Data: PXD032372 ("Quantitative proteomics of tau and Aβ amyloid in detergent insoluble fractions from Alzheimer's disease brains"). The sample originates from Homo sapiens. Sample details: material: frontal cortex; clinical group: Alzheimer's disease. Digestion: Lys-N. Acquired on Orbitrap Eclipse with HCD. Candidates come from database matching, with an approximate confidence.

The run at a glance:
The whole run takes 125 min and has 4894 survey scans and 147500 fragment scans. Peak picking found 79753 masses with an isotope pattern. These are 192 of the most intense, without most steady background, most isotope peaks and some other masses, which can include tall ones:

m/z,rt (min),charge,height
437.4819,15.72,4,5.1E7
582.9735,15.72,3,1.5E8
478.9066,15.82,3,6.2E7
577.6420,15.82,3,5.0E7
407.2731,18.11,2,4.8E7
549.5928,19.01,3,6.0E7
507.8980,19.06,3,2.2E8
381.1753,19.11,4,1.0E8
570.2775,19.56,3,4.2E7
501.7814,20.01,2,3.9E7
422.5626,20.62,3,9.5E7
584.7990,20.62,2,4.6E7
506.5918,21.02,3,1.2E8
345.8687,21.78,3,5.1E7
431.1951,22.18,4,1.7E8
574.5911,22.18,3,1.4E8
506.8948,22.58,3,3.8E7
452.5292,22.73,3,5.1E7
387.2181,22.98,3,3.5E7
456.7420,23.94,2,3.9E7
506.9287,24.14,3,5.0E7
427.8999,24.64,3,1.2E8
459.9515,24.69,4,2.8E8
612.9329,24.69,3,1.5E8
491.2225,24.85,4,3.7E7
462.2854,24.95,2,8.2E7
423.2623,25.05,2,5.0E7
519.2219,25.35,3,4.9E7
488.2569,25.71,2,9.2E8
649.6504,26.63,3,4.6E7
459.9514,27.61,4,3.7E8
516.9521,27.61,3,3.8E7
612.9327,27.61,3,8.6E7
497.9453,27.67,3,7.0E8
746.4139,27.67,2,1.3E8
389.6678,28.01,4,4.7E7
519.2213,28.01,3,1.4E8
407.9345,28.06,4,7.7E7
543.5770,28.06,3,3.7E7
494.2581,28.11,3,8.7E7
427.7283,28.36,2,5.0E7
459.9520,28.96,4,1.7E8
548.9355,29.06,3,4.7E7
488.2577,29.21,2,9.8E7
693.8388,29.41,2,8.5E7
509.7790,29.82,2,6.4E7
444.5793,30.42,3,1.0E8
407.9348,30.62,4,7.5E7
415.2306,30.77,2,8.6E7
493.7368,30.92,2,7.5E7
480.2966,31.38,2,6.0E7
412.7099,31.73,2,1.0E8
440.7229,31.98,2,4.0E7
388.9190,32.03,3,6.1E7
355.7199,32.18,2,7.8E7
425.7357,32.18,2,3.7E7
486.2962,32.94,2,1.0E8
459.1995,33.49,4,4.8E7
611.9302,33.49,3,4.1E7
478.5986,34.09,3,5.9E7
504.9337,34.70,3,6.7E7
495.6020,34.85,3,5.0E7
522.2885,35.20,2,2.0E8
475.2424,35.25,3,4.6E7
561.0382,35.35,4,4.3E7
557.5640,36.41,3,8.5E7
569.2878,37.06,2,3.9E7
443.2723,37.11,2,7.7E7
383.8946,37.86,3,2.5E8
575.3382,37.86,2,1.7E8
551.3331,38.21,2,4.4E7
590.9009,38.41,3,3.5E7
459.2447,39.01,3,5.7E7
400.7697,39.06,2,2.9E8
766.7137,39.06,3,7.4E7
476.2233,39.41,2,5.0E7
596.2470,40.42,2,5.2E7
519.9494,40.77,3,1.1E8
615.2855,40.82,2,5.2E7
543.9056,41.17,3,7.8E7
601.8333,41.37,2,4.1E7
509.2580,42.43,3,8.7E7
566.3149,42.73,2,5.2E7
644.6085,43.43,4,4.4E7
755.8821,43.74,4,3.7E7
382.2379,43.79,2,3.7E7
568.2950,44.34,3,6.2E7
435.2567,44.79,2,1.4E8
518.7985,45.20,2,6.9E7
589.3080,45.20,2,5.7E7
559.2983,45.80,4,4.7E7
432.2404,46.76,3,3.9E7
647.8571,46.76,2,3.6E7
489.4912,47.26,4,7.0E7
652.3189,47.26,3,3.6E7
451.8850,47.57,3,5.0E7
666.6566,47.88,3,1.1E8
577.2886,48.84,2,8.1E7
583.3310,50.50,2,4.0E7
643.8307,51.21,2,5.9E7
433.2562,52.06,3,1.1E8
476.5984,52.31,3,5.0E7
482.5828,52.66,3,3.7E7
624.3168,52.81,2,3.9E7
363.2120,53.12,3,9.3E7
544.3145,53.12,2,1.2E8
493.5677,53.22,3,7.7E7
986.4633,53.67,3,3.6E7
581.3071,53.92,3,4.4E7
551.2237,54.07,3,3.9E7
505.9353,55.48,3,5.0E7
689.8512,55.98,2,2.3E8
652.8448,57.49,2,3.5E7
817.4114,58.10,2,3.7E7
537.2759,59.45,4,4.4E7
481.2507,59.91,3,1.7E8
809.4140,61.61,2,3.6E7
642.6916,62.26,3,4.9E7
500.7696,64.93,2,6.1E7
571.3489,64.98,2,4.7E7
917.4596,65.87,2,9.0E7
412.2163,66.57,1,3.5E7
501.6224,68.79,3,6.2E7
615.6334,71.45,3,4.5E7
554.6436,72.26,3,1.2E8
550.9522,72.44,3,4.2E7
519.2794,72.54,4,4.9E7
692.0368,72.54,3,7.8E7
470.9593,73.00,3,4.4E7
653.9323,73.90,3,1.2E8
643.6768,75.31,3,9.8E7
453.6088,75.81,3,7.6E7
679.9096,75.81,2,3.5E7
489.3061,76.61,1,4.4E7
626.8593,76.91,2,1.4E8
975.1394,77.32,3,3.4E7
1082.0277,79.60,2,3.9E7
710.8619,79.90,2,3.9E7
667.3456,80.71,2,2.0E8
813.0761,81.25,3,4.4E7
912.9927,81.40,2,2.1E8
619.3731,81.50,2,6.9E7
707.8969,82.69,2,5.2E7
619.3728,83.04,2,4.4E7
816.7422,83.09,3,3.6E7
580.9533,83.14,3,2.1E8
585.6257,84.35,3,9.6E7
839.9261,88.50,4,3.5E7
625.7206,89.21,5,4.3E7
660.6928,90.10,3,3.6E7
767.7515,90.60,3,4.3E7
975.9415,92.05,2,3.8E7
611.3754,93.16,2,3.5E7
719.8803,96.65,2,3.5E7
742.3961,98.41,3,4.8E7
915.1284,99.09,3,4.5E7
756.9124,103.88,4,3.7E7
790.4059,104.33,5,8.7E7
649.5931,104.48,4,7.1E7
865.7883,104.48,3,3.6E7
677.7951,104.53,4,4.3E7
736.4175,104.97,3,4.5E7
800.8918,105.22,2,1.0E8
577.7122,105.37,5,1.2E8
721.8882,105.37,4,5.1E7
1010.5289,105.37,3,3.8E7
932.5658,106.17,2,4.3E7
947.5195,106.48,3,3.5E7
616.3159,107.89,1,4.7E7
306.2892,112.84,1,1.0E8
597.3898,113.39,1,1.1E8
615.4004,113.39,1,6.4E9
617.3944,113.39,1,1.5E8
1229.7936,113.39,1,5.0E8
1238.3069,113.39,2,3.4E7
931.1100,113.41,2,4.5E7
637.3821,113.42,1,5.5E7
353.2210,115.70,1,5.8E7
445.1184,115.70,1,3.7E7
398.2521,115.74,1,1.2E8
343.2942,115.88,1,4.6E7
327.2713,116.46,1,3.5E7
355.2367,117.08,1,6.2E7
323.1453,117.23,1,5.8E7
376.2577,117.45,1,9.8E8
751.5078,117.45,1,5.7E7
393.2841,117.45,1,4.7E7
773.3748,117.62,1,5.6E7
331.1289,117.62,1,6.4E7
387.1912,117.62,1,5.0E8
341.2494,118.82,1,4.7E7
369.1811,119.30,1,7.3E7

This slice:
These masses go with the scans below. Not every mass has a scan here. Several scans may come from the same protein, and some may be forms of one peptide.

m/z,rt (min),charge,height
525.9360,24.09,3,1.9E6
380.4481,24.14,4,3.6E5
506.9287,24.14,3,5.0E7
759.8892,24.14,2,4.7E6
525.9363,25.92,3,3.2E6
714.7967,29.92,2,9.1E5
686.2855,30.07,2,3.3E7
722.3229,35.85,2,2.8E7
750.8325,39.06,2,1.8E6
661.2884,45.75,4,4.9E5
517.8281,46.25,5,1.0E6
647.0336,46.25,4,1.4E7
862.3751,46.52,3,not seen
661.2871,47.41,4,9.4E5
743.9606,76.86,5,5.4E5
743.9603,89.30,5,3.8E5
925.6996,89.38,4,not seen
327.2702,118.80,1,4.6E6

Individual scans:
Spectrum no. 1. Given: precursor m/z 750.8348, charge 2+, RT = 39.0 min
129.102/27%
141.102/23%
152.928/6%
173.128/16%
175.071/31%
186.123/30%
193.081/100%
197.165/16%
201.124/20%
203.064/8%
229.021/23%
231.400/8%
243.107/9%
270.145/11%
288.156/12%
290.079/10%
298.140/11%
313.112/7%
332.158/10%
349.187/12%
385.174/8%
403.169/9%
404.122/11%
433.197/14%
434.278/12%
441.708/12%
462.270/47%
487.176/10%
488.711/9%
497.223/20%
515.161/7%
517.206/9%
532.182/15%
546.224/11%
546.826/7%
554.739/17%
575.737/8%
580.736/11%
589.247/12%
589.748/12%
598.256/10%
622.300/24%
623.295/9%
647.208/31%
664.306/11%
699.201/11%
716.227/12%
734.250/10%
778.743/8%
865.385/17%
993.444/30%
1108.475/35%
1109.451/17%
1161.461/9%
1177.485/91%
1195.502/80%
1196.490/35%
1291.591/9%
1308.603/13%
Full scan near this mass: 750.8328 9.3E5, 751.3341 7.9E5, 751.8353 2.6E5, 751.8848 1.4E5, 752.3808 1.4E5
Peptide matches:
  (+57.02)-KYIC(+57.02)ENQDSISS | uncertain
  K(+57.02)YIC(+57.02)ENQDSISS | outside chance
The fragments leave the site open.
Source protein: Albumin (ALB, P02768)
Labelled peaks, taking the likeliest candidate: 193.081 (y2); 1177.485 (b9-H2O); 1195.502 (b9); 462.270 (b3); 1108.475 (b8); 175.071 (y2-H2O); 993.444 (b7); 186.123 (b1); 622.300 (b4); 201.124 (int(SI)); 497.223 (b7++); 554.739 (b8++); 865.385 (b6); 173.128 (int(SI-CO)); 532.182 (int(C(+57.02)ENQ)); 433.197 (b6++); 589.748 (b9-H2O++ M+1); 288.156 (y3-H2O); 349.187 (b2); 434.278 (a3); 589.247 (b9-H2O++); 404.122 (int(C(+57.02)EN)); 546.224 (b8-NH3++); 487.176 (int(ENQD)); 332.158 (b2-NH3); 290.079 (int(C(+57.02)E)); 598.256 (b9++); 488.711 (b7-NH3++); 243.107 (int(NQ)); 517.206 (int(IC(+57.02)EN)); 203.064 (int(DS))

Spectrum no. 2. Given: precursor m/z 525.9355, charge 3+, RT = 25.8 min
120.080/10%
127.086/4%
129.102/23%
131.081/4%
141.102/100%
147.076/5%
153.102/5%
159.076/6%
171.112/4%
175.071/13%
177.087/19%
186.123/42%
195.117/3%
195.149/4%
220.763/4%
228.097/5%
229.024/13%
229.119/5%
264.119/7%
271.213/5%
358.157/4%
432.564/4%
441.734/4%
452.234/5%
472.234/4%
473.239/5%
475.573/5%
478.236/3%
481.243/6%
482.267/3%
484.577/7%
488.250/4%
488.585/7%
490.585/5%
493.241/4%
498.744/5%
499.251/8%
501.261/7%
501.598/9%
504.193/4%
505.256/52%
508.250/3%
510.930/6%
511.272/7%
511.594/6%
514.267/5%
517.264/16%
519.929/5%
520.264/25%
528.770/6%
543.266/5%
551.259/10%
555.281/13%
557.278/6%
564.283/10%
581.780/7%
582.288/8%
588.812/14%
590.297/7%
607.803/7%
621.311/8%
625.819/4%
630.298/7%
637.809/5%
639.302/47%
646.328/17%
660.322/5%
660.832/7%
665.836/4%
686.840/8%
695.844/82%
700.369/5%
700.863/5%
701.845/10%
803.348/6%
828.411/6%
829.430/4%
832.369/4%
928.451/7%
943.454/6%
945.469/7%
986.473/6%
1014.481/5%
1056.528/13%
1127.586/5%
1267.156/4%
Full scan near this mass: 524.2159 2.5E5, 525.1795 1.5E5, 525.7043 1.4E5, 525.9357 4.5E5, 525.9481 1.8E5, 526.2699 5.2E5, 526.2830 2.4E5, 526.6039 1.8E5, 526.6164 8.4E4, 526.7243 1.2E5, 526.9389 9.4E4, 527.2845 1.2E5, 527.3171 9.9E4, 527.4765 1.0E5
Peptide matches:
  (+57.02)-KLDELRDEGKASSA | uncertain
  K(+57.02)LDELRDEGKASSA | uncertain
The fragments leave the site open.
Source protein: Albumin (ALB, P02768)
Labelled peaks, taking the likeliest candidate: 141.102 (b2-H2O++); 695.844 (y13++); 639.302 (y12++); 186.123 (b1); 520.264 (y6); 177.087 (y2); 517.264 (y10++); 1056.528 (b8); 175.071 (int(SS)); 686.840 (y13-H2O++); 581.780 (y11++); 264.119 (y3); 630.298 (y12-H2O++); 159.076 (y2-H2O); 557.278 (b9++); 528.770 (b8++); 271.213 (a2); 229.119 (int(LD)); 519.929 (prec-H2O+++); 700.369 (b12++); 147.076 (int(SS-CO)); 358.157 (int(LDE))

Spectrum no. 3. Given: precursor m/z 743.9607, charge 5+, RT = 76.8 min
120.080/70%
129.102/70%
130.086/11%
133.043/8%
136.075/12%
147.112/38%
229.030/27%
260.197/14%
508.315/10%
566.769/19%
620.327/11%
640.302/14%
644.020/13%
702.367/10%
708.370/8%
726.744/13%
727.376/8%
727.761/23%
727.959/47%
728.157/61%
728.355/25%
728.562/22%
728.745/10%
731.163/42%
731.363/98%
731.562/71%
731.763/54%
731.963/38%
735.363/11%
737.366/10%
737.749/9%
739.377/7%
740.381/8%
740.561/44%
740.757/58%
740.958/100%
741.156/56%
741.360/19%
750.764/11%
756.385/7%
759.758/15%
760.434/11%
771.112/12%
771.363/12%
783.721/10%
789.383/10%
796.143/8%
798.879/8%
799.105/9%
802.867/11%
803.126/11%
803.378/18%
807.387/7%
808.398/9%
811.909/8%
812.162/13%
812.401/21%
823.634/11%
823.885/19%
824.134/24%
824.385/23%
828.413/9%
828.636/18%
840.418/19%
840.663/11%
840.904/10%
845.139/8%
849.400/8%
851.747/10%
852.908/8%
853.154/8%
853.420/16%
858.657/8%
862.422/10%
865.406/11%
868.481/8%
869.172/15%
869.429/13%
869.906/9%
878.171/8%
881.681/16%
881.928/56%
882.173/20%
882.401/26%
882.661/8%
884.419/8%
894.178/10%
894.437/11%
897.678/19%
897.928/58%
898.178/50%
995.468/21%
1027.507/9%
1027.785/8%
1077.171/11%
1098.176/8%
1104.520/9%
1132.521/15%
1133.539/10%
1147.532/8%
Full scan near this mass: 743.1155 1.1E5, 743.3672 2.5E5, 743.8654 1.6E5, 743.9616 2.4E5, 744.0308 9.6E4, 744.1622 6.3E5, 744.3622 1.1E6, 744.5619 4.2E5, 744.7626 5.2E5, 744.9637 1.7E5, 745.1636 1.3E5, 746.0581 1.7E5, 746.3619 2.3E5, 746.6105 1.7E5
Peptide matches:
  KDDNPNLPRLVRPEVDVM(+15.99)C(+57.02)TAFHDNEETFLK | probable
Source protein: Albumin (ALB, P02768)
Labelled peaks: 740.958 (prec-NH3^5 M+2); 731.363 (prec-CH4SO^5 M+1); 731.562 (prec-CH4SO^5 M+2); 120.080 (immonium F); 129.102 (y1-H2O); 740.757 (prec-NH3^5 M+1); 741.156 (prec-NH3^5 M+3); 731.763 (prec-CH4SO^5 M+3); 740.561 (prec-NH3^5); 731.163 (prec-CH4SO^5); 147.112 (y1); 995.468 (y8); 566.769 (y9++); 1132.521 (y9); 260.197 (y2); 640.302 (y10++); 130.086 (y1-NH3); 620.327 (b16+++); 894.437 (b8); 702.367 (b18+++); 508.315 (y4); 789.383 (b20+++); 851.747 (y21+++); 862.422 (y7-H2O); 133.043 (immonium C(cam))

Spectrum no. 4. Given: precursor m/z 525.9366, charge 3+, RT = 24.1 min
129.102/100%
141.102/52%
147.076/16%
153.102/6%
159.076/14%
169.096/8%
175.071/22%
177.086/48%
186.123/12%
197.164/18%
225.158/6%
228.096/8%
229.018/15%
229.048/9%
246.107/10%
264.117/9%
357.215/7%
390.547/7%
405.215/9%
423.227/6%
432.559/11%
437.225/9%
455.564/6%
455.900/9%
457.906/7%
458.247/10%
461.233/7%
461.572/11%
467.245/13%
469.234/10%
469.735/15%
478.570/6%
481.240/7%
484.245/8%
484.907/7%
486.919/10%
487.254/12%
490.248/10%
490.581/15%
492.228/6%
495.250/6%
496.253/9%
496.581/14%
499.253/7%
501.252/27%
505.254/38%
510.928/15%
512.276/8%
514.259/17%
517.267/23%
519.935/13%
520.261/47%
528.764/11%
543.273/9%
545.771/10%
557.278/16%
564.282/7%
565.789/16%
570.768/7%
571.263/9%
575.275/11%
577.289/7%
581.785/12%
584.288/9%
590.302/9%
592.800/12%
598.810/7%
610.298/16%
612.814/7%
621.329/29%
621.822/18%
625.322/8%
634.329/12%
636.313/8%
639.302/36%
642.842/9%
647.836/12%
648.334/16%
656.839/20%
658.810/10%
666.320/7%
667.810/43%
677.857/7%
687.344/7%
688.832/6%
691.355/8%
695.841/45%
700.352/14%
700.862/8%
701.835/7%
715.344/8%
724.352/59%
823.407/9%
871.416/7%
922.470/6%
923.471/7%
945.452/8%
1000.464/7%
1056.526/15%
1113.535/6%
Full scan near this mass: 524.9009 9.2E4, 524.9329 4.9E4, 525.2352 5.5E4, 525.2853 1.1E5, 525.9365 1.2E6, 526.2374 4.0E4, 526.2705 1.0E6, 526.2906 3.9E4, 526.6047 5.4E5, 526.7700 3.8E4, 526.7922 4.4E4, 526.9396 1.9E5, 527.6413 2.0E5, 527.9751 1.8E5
Peptide matches:
  KLDE(+57.02)LRDEGKASSA | uncertain
  KLD(+57.02)ELRDEGKASSA | outside chance
  KLDELRD(+57.02)EGKASSA | outside chance
  KLDELRDE(+57.02)GKASSA | outside chance
The fragments leave the site open.
Source protein: Albumin (ALB, P02768), if the peptide is right
Labelled peaks, taking the likeliest candidate: 724.352 (y13++); 177.086 (y2); 520.261 (prec-NH3+++); 667.810 (y12++); 621.329 (b10++); 517.267 (y10++); 656.839 (b11++); 514.259 (int(LRDE)); 557.278 (b9++); 648.334 (b11-NH3++); 610.298 (y11++); 1056.526 (b8); 700.352 (b12++); 159.076 (y2-H2O); 519.935 (prec-H2O+++); 647.836 (b11-H2O++); 528.764 (b8++); 246.107 (y3-H2O); 658.810 (y12-H2O++); 264.117 (y3); 543.273 (b4); 691.355 (b12-H2O++); 715.344 (y13-H2O++); 357.215 (b3); 612.814 (b10-NH3++); 1113.535 (b9); 225.158 (b2-NH3)

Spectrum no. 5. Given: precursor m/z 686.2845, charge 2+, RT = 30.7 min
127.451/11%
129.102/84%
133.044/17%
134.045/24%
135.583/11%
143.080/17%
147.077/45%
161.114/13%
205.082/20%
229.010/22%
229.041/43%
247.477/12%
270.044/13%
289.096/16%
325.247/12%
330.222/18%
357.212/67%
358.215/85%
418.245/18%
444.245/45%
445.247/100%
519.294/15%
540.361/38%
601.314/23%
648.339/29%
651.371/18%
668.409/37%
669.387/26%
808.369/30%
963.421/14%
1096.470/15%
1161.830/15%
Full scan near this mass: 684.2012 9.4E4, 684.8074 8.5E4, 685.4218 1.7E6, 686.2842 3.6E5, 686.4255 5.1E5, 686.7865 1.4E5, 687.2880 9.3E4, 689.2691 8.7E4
Peptide matches:
  KAAFTEC(+57.02)C(+57.02)QAAD | secure
Source protein: Albumin (ALB, P02768)
Labelled peaks: 808.369 (b7); 648.339 (b6); 134.045 (y1); 205.082 (y2); 418.245 (b4); 133.044 (immonium C(cam)); 519.294 (b5)

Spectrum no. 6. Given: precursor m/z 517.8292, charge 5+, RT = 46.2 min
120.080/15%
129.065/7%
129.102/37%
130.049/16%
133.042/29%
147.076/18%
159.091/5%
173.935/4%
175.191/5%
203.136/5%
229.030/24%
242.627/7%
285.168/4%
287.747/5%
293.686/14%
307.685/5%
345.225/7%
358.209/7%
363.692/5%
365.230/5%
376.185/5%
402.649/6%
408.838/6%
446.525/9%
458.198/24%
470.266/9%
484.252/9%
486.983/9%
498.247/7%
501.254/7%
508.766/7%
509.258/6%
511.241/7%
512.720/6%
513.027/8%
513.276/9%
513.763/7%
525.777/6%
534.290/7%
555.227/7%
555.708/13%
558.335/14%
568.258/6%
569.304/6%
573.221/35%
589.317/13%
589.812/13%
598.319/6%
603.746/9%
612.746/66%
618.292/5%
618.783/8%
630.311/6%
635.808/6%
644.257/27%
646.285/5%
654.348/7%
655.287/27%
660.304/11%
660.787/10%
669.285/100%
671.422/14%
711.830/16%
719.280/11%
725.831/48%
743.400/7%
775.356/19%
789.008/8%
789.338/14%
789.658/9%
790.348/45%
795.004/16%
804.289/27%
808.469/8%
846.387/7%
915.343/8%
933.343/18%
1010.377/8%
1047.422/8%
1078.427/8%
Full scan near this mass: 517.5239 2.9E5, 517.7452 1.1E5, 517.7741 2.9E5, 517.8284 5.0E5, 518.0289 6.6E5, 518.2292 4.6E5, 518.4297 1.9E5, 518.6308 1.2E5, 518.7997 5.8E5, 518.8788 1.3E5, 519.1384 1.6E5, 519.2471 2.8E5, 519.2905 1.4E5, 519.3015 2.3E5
Peptide matches:
  KVHTEC(+57.02)C(+57.02)HGDLLEC(+57.02)ADDRADLA | probable
Source protein: Albumin (ALB, P02768)
Labelled peaks: 669.285 (b11++); 612.746 (b10++); 725.831 (b12++); 790.348 (b13++); 133.042 (immonium C(cam)); 458.198 (b7++); 775.356 (y7); 795.004 (b20+++); 660.787 (b11-NH3++); 446.525 (b11+++); 603.746 (b10-H2O++); 555.227 (b9++); 846.387 (y8); 408.838 (b10+++); 365.230 (b3); 203.136 (y2)
Probable co-eluting peptide: KRSELEEQQMHLNVGLR (4+, m/z 517.52): 345.225 (y3); 558.335 (y5); 671.422 (y6); 743.400 (b6)

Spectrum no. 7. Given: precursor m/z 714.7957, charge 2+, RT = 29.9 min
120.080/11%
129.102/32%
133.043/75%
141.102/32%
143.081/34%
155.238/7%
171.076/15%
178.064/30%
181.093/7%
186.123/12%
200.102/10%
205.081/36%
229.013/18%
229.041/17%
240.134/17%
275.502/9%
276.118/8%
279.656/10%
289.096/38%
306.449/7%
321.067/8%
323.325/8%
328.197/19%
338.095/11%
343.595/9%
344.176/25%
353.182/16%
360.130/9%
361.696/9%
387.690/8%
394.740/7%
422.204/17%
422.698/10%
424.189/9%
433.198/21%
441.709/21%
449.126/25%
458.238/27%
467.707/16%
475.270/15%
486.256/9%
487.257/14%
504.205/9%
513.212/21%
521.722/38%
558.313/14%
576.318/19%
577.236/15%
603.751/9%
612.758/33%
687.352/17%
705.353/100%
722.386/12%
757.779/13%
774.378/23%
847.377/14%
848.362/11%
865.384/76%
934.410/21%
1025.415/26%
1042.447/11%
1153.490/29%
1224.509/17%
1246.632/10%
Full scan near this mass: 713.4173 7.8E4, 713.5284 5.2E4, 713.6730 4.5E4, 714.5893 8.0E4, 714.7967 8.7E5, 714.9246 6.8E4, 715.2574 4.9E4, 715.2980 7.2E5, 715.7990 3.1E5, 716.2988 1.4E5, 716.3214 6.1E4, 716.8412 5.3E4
Against scan 5, this peptide measures about 57.02 Da heavier. Shared peaks include scan 5's y2. Shifted by that mass: scan 5's b4 to 475.270, b5 to 576.318, b6 to 705.353, b7 to 865.384.
Peptide matches:
  (+57.02)-KAAFTEC(+57.02)C(+57.02)QAAD | favoured
  K(+57.02)AAFTEC(+57.02)C(+57.02)QAAD | outside chance
The fragments leave the site open.
Source protein: Albumin (ALB, P02768)
Labelled peaks, taking the likeliest candidate: 705.353 (b6); 865.384 (b7); 133.043 (immonium C(cam)); 289.096 (int(C(+57.02)Q)); 205.081 (y2); 143.081 (int(AA)); 612.758 (b10++); 458.238 (b4-NH3); 1025.415 (b8); 449.126 (int(C(+57.02)C(+57.02)Q)); 344.176 (b6-H2O++); 433.198 (b7++); 513.212 (b8++); 328.197 (b3); 576.318 (b5); 687.352 (b6-H2O); 240.134 (b2-NH3); 1224.509 (b10); 353.182 (b6++); 475.270 (b4); 577.236 (b9++); 847.377 (b7-H2O); 186.123 (b1); 848.362 (b7-NH3); 120.080 (immonium F); 200.102 (int(QA)); 603.751 (b10-H2O++); 504.205 (b8-H2O++); 424.189 (b7-H2O++); 276.118 (y3); 321.067 (int(C(+57.02)C(+57.02)))

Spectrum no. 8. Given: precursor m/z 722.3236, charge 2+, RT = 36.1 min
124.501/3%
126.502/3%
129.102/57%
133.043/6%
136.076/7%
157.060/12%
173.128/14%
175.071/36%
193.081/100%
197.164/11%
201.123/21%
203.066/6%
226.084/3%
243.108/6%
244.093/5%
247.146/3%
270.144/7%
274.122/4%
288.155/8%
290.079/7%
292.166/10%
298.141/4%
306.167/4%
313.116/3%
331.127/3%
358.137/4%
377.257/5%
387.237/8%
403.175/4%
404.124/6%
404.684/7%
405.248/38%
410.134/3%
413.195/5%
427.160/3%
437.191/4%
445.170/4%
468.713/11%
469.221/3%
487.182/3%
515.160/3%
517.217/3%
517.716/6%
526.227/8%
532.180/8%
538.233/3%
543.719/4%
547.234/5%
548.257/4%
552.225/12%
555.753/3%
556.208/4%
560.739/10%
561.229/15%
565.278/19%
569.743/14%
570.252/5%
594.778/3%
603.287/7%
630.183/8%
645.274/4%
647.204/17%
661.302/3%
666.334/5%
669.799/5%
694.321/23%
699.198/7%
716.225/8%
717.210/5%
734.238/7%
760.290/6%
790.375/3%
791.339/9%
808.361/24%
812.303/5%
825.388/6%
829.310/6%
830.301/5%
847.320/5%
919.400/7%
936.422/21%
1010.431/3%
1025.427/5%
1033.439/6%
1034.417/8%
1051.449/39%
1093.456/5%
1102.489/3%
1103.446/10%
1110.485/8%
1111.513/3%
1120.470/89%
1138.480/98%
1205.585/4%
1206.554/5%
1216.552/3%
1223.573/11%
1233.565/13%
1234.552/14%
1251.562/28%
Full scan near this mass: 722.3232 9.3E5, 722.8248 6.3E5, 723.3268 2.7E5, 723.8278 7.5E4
Peptide matches:
  KYIC(+57.02)ENQDSISS | secure
Source protein: Albumin (ALB, P02768)
Labelled peaks: 193.081 (y2); 1138.480 (b9); 1120.470 (b9-H2O); 1051.449 (b8); 405.248 (b3); 175.071 (y2-H2O); 1251.562 (b10); 808.361 (b6); 694.321 (b5); 201.123 (int(SI)); 936.422 (b7); 565.278 (b4); 561.229 (b9-NH3++); 173.128 (int(SI-CO)); 569.743 (b9++); 1223.573 (a10); 468.713 (b7++); 560.739 (b9-H2O++); 292.166 (b2); 791.339 (b6-NH3); 1110.485 (a9); 288.155 (y3-H2O); 526.227 (b8++); 532.180 (int(C(+57.02)ENQ)); 387.237 (b3-H2O); 1034.417 (b8-NH3); 919.400 (b7-NH3); 404.684 (b6++); 136.076 (immonium Y); 290.079 (int(C(+57.02)E)); 1033.439 (b8-H2O); 133.043 (immonium C(cam)); 517.716 (b8-NH3++); 243.108 (int(NQ)); 404.124 (int(C(+57.02)EN)); 203.066 (int(DS)); 669.799 (b11++); 244.093 (int(EN)); 377.257 (a3); 358.137 (int(NQD)); 274.122 (int(IC(+57.02))); 306.167 (y3); 548.257 (b4-NH3); 517.217 (b8-H2O++); 226.084 (int(EN-H2O))

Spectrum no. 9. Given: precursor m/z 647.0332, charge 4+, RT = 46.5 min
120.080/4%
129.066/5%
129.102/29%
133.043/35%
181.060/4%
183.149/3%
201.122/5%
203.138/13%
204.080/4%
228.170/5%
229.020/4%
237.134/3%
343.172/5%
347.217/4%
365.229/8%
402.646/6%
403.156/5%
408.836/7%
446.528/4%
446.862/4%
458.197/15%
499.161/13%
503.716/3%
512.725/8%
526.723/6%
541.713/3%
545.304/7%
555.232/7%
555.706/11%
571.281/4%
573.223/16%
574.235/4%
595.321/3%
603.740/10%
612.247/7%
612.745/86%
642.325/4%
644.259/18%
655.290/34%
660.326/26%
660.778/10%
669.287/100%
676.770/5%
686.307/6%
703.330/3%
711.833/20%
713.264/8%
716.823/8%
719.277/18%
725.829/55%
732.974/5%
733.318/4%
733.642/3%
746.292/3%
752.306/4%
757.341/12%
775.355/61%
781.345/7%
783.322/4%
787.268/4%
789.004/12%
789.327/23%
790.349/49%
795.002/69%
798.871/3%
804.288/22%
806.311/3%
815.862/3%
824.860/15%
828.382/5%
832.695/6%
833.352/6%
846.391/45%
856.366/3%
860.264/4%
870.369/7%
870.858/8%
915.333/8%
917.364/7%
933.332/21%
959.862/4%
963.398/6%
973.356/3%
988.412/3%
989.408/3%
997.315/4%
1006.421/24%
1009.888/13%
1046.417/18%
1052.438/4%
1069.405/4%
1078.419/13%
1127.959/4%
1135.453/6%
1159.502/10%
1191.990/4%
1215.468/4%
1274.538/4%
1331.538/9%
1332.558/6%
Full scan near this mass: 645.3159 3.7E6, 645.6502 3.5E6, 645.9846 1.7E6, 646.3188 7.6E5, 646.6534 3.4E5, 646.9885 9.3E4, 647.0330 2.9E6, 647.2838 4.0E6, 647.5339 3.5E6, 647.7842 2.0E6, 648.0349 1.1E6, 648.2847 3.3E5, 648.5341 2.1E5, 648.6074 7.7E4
Same neutral mass as scan 6, in a different charge state and at about the same time. Recurring here: that scan's b11++, b11+++, b12++, b13++, b20+++, y2, y7 and y8.
Peptide matches:
  KVHTEC(+57.02)C(+57.02)HGDLLEC(+57.02)ADDRADLA | secure
Source protein: Albumin (ALB, P02768)
Labelled peaks: 669.287 (b11++); 612.745 (b10++); 795.002 (b20+++); 775.355 (y7); 725.829 (b12++); 790.349 (b13++); 846.391 (y8); 133.043 (immonium C(cam)); 660.326 (y6); 1006.421 (y9); 458.197 (b7++); 203.138 (y2); 757.341 (y7-H2O); 603.740 (b10-H2O++); 660.778 (b11-NH3++); 716.823 (b12-H2O++); 365.229 (b3); 545.304 (y5); 408.836 (b10+++); 870.369 (b14++); 781.345 (b13-H2O++); 555.232 (b9++); 526.723 (b8++); 1135.453 (y10); 963.398 (b16++); 832.695 (b21+++); 343.172 (int(DRA)); 228.170 (b2); 828.382 (y8-H2O); 732.974 (b18+++); 1191.990 (b20++); 347.217 (b3-H2O); 446.862 (b11+++ M+1); 642.325 (y6-H2O); 446.528 (b11+++); 1052.438 (b8); 989.408 (y9-NH3); 988.412 (y9-H2O); 503.716 (y9++); 237.134 (int(VH)); 595.321 (b5)

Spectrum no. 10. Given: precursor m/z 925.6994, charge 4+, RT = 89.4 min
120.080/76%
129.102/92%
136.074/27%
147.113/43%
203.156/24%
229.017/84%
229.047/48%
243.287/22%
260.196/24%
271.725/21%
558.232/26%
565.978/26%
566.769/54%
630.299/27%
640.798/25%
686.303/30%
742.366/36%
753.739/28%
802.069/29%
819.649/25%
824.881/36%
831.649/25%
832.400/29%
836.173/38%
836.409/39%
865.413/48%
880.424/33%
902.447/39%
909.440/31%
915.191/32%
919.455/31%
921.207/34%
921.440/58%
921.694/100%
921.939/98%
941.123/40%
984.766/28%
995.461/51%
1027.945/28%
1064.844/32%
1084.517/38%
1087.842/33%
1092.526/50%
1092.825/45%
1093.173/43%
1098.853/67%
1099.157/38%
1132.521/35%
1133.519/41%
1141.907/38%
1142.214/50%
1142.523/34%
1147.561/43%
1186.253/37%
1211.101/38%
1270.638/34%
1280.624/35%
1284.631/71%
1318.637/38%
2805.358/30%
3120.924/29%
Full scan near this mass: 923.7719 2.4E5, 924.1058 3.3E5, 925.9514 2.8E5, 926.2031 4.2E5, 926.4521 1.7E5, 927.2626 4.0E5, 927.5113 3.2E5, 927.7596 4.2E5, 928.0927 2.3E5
Compared with scan 3, this peptide measures about 16.00 Da lighter. Recurring here: scan 3's y1, y2, y8, y9 and y9++.
Peptide matches:
  KDDNPNLPRLVRPEVDVMC(+57.02)TAFHDNEETFLK | uncertain
Source protein: Albumin (ALB, P02768), if the peptide is right
Labelled peaks: 921.694 (prec-NH3++++ M+1); 921.939 (prec-NH3++++ M+2); 129.102 (y1-H2O); 120.080 (immonium F); 1284.631 (b22++); 921.440 (prec-NH3++++); 566.769 (y9++); 995.461 (y8); 147.113 (y1); 1147.561 (b29+++); 1133.519 (y9 M+1); 902.447 (b23+++); 1211.101 (b21++); 1132.521 (y9); 921.207 (prec-H2O++++); 880.424 (y7); 1064.844 (b27+++); 260.196 (y2)

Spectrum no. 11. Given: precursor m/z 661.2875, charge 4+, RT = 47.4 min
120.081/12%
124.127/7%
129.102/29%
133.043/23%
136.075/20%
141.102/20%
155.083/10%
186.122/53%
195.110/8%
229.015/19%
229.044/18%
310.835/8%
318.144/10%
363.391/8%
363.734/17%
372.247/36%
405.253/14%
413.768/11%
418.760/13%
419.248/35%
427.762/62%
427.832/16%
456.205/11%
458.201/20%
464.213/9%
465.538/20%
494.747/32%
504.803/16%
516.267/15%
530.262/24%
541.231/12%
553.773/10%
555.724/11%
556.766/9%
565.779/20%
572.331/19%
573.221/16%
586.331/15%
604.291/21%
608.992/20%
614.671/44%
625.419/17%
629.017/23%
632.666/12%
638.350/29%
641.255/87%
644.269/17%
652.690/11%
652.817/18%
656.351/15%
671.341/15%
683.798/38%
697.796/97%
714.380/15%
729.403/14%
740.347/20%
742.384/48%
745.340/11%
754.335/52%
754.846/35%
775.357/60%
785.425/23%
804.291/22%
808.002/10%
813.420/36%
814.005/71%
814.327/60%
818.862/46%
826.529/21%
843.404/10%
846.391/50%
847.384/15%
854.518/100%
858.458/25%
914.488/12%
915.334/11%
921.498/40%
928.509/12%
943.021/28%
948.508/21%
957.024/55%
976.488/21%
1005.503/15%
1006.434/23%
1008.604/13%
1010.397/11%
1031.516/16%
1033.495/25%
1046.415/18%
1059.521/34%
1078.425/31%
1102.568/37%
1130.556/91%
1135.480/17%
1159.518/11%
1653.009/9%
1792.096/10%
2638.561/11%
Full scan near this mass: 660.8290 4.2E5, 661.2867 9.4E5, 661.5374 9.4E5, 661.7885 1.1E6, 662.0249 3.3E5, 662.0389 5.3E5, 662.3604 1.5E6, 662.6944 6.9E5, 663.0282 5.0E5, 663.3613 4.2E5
Peptide matches:
  KVHTEC(+57.02)C(+57.02)H(+57.02)GDLLEC(+57.02)ADDRADLA | outside chance
  K(+57.02)VHTEC(+57.02)C(+57.02)HGDLLEC(+57.02)ADDRADLA | outside chance
  KVH(+57.02)TEC(+57.02)C(+57.02)HGDLLEC(+57.02)ADDRADLA | outside chance
  KVHTEC(+57.02)C(+57.02)HGD(+57.02)LLEC(+57.02)ADDRADLA | outside chance
The fragments leave the site open.
Source protein: Albumin (ALB, P02768), if the peptide is right
Labelled peaks, taking the likeliest candidate: 697.796 (b11++); 641.255 (b10++); 814.005 (b20+++); 775.357 (y7); 754.335 (b12++); 846.391 (y8); 818.862 (b13++); 1006.434 (y9); 133.043 (immonium C(cam)); 458.201 (b7++); 465.538 (b11+++); 1135.480 (y10); 745.340 (b12-H2O++)

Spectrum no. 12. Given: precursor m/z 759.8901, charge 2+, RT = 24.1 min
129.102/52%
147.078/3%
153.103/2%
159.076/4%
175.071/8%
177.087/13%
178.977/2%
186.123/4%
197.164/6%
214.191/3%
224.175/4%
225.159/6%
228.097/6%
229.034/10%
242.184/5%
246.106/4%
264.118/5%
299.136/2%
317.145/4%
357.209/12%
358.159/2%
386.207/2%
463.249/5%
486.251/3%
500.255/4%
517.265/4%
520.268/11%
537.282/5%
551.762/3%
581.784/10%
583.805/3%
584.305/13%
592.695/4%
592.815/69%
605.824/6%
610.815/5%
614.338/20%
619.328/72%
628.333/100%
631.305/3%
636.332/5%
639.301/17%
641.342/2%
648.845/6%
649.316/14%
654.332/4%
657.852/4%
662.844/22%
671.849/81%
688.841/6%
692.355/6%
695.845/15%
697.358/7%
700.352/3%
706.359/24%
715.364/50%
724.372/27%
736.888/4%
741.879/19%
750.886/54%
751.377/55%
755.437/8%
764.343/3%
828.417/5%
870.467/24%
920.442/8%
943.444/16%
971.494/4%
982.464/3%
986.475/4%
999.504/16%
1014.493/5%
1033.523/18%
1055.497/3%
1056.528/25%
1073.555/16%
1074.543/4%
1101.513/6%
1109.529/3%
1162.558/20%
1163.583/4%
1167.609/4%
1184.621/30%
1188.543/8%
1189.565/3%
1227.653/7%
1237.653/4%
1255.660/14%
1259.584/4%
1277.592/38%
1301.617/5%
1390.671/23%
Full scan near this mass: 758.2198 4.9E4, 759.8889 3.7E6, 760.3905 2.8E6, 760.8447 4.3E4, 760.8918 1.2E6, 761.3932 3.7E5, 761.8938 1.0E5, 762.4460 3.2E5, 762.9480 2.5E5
Peptide matches:
  KLDELRDEGKASSA | secure
Source protein: Albumin (ALB, P02768)
Labelled peaks: 628.333 (b11++); 671.849 (b12++); 619.328 (b11-H2O++); 592.815 (b10++); 751.377 (prec-NH3++); 750.886 (prec-H2O++); 715.364 (b13++); 1277.592 (y12); 1184.621 (b10); 1056.528 (b9); 706.359 (b13-H2O++); 870.467 (b7); 1390.671 (y13); 662.844 (b12-H2O++); 1162.558 (y11); 1033.523 (y10); 639.301 (y12++); 999.504 (b8); 695.845 (y13++); 1255.660 (b11); 649.316 (y7); 177.087 (y2); 584.305 (b10-NH3++); 357.209 (b3); 520.268 (y6); 581.784 (y11++); 175.071 (int(SS)); 920.442 (y9); 755.437 (b6); 225.159 (b2-NH3); 463.249 (y5); 242.184 (b2); 264.118 (y3); 186.123 (int(GK)); 159.076 (y2-H2O); 500.255 (b8++); 1259.584 (y12-H2O); 246.106 (y3-H2O); 517.265 (y10++); 1237.653 (b11-H2O); 1167.609 (b10-NH3); 224.175 (b2-H2O); 317.145 (y4-H2O); 486.251 (b4); 764.343 (y8); 214.191 (a2); 583.805 (b10-H2O++); 631.305 (y7-H2O); 358.159 (int(LDE))

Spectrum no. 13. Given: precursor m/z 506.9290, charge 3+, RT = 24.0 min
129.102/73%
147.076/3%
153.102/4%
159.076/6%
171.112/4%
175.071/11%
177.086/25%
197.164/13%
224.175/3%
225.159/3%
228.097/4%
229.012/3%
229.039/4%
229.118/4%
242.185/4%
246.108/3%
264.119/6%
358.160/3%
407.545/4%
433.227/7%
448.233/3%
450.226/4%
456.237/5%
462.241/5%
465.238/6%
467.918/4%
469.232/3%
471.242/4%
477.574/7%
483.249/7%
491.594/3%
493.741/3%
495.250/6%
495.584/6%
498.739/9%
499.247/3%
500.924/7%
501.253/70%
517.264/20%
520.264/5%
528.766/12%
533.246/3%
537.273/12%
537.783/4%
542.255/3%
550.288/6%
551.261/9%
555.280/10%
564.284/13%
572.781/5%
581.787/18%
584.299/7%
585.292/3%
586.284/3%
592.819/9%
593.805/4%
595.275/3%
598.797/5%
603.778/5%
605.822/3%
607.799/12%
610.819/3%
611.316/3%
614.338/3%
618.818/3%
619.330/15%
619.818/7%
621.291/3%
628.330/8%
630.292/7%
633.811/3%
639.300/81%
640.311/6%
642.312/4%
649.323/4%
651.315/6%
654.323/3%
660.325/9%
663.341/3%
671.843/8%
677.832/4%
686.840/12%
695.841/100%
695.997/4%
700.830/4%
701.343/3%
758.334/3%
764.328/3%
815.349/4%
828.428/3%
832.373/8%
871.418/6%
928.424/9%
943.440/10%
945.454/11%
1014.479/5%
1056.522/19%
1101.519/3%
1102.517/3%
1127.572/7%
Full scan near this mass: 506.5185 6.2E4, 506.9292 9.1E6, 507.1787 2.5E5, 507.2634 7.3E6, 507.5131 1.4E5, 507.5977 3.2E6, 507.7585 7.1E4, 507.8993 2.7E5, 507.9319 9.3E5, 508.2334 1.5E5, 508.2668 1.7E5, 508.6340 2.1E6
The same neutral mass as scan 12, in a different charge state and at about the same time. The peaks in common include scan 12's y3, y6, y7, y8, y10++, y11++, y12++ and y13++.
Peptide matches:
  KLDELRDEGKASSA | secure
Source protein: Albumin (ALB, P02768)
Labelled peaks: 695.841 (y13++); 639.300 (y12++); 501.253 (prec-NH3+++); 177.086 (y2); 517.264 (y10++); 1056.522 (b9); 581.787 (y11++); 619.330 (b11-H2O++); 528.766 (b9++); 686.840 (y13-H2O++); 175.071 (int(SS)); 592.819 (b10++); 628.330 (b11++); 671.843 (b12++); 630.292 (y12-H2O++); 500.924 (prec-H2O+++); 584.299 (b10-NH3++); 619.818 (b11-NH3++); 159.076 (y2-H2O); 264.119 (y3); 520.264 (y6); 572.781 (y11-H2O++); 471.242 (int(LDEL)); 649.323 (y7); 242.185 (b2); 229.118 (int(LD)); 225.159 (b2-NH3); 147.076 (int(SS-CO)); 224.175 (b2-H2O); 663.341 (b12-NH3++); 469.232 (b4-NH3); 246.108 (y3-H2O); 358.160 (int(LDE)); 764.328 (y8)

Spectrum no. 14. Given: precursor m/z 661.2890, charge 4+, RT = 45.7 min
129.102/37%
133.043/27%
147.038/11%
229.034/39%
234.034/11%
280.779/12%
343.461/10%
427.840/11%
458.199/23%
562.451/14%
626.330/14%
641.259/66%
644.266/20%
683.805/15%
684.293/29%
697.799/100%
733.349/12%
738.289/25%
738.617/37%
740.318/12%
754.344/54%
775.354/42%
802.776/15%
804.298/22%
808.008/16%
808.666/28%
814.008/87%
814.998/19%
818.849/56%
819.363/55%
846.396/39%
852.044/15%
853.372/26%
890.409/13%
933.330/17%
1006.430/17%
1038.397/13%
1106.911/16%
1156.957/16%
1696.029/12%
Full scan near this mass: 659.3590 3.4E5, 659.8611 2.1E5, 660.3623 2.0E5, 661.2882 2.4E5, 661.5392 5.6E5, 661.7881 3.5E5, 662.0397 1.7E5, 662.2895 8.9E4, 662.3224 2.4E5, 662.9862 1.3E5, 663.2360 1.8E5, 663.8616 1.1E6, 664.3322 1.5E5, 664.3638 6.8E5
Peptide matches:
  KVHTEC(+57.02)C(+57.02)H(+57.02)GDLLEC(+57.02)ADDRADLA | outside chance
  KVH(+57.02)TEC(+57.02)C(+57.02)HGDLLEC(+57.02)ADDRADLA | outside chance
  KVHTEC(+57.02)C(+57.02)HGD(+57.02)LLEC(+57.02)ADDRADLA | outside chance
The fragments leave the site open.
Source protein: Albumin (ALB, P02768), if the peptide is right
Labelled peaks, taking the likeliest candidate: 697.799 (b11++); 814.008 (b20+++); 641.259 (b10++); 818.849 (b13++); 754.344 (b12++); 775.354 (y7); 846.396 (y8); 133.043 (immonium C(cam)); 458.199 (b7++); 1006.430 (y9); 427.840 (b10+++)

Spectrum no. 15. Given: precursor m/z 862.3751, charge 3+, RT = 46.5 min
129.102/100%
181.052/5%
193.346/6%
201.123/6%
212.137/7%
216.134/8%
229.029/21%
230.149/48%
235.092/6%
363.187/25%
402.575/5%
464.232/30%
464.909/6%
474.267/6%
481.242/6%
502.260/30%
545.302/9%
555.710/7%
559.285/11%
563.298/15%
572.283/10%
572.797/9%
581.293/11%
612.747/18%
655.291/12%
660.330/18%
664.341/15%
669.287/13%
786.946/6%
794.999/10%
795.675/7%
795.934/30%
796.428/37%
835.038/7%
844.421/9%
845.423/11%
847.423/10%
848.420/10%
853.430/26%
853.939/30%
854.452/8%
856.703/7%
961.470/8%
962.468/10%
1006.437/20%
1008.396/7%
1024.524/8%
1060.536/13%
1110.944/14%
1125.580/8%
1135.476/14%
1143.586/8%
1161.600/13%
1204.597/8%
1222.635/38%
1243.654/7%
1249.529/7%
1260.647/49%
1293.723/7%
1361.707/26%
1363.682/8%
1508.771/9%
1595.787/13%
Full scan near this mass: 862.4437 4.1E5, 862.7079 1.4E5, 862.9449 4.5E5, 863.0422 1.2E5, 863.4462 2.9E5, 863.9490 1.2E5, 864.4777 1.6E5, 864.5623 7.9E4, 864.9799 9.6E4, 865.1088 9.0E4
The same neutral mass as scan 9, in a different charge state and at about the same time. The peaks in common include scan 9's b10++, b11++, y5, y6, y9 and y10.
Peptide matches:
  KVHTEC(+57.02)C(+57.02)HGDLLEC(+57.02)ADDRADLA | probable
Source protein: Albumin (ALB, P02768)
Labelled peaks: 1006.437 (y9); 612.747 (b10++); 660.330 (y6); 1135.476 (y10); 1110.944 (y19++); 669.287 (b11++); 545.302 (y5); 856.703 (prec-NH3+++)
Probable co-eluting peptide: KSTGGAPTFNVTVTKTD (2+, m/z 862.44): 216.134 (b2); 235.092 (y2); 363.187 (y3); 464.232 (y4); 502.260 (b6); 563.298 (y5); 961.470 (b10); 1024.524 (y9); 1060.536 (b11); 1125.580 (y10); 1222.635 (y11); 1361.707 (b14); 1595.787 (y16)

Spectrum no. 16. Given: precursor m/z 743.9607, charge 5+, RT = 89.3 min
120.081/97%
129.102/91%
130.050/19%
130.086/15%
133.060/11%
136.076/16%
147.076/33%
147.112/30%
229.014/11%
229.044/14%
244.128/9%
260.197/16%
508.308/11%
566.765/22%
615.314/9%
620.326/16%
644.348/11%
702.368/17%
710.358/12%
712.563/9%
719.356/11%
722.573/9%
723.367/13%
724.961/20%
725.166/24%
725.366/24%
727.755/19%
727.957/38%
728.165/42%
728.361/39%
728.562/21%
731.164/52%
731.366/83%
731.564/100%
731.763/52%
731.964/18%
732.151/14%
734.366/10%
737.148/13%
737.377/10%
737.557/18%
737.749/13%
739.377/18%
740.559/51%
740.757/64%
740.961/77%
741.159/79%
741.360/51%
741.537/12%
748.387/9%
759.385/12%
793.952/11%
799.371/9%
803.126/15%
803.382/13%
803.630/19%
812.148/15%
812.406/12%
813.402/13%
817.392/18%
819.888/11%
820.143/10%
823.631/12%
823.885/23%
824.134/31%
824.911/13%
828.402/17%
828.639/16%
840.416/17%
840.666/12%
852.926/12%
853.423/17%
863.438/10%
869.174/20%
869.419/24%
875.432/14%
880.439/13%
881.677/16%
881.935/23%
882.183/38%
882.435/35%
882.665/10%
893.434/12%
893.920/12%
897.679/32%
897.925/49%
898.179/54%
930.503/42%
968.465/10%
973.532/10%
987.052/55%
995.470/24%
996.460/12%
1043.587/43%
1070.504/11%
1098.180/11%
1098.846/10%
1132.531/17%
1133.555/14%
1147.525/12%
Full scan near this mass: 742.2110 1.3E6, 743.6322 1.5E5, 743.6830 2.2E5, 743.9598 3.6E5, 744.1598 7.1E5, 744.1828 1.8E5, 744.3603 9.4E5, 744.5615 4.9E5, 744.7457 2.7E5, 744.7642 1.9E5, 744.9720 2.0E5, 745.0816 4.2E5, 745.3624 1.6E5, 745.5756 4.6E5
Same precursor as scan 3, but 12 min later. Recurring here: scan 3's b16+++, b18+++, y1, y2, y4, y8, y9 and y9++.
Peptide matches:
  KDDNPNLPRLVRPEVDVM(+15.99)C(+57.02)TAFHDNEETFLK | probable
Source protein: Albumin (ALB, P02768)
Labelled peaks: 731.564 (prec-CH4SO^5 M+2); 120.081 (immonium F); 129.102 (y1-H2O); 731.366 (prec-CH4SO^5 M+1); 741.159 (prec-NH3^5 M+3); 740.961 (prec-NH3^5 M+2); 740.757 (prec-NH3^5 M+1); 731.763 (prec-CH4SO^5 M+3); 731.164 (prec-CH4SO^5); 740.559 (prec-NH3^5); 147.112 (y1); 995.470 (y8); 566.765 (y9++); 702.368 (b18+++); 1132.531 (y9); 260.197 (y2); 620.326 (b16+++); 130.086 (y1-NH3); 880.439 (y7); 508.308 (y4); 244.128 (b2); 748.387 (y6-H2O)

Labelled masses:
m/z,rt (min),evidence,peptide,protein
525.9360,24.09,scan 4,KLDE(+57.02)LRDEGKASSA (only a guess),"ALB, if the peptide is right"
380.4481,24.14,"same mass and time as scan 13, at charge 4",KLDELRDEGKASSA,ALB
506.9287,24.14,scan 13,KLDELRDEGKASSA,ALB
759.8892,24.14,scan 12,KLDELRDEGKASSA,ALB
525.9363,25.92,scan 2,(+57.02)-KLDELRDEGKASSA (site uncertain),ALB
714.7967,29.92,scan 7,(+57.02)-KAAFTEC(+57.02)C(+57.02)QAAD (site uncertain),ALB
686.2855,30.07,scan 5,KAAFTEC(+57.02)C(+57.02)QAAD,ALB
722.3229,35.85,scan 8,KYIC(+57.02)ENQDSISS,ALB
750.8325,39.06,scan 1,(+57.02)-KYIC(+57.02)ENQDSISS (site uncertain),ALB
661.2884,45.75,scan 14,KVHTEC(+57.02)C(+57.02)H(+57.02)GDLLEC(+57.02)ADDRADLA (only a guess),"ALB, if the peptide is right"
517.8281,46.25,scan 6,KVHTEC(+57.02)C(+57.02)HGDLLEC(+57.02)ADDRADLA,ALB
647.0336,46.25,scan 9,KVHTEC(+57.02)C(+57.02)HGDLLEC(+57.02)ADDRADLA,ALB
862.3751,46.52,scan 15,KVHTEC(+57.02)C(+57.02)HGDLLEC(+57.02)ADDRADLA,ALB
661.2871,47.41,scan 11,KVHTEC(+57.02)C(+57.02)H(+57.02)GDLLEC(+57.02)ADDRADLA (only a guess),"ALB, if the peptide is right"
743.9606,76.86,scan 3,KDDNPNLPRLVRPEVDVM(+15.99)C(+57.02)TAFHDNEETFLK,ALB
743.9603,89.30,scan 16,KDDNPNLPRLVRPEVDVM(+15.99)C(+57.02)TAFHDNEETFLK,ALB
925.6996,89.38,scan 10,KDDNPNLPRLVRPEVDVMC(+57.02)TAFHDNEETFLK (uncertain),"ALB, if the peptide is right"
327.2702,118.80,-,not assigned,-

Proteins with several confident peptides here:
- Scans 1, 2, 3, 5, 6, 7, 8, 9, 12, 13, 15 and 16: 5 peptides of Albumin (ALB, P02768). These scans cover residues 130-160, 186-197, 205-218 and 264-297 of its 609 residues. Scans 4, 10, 11 and 14 may belong here too.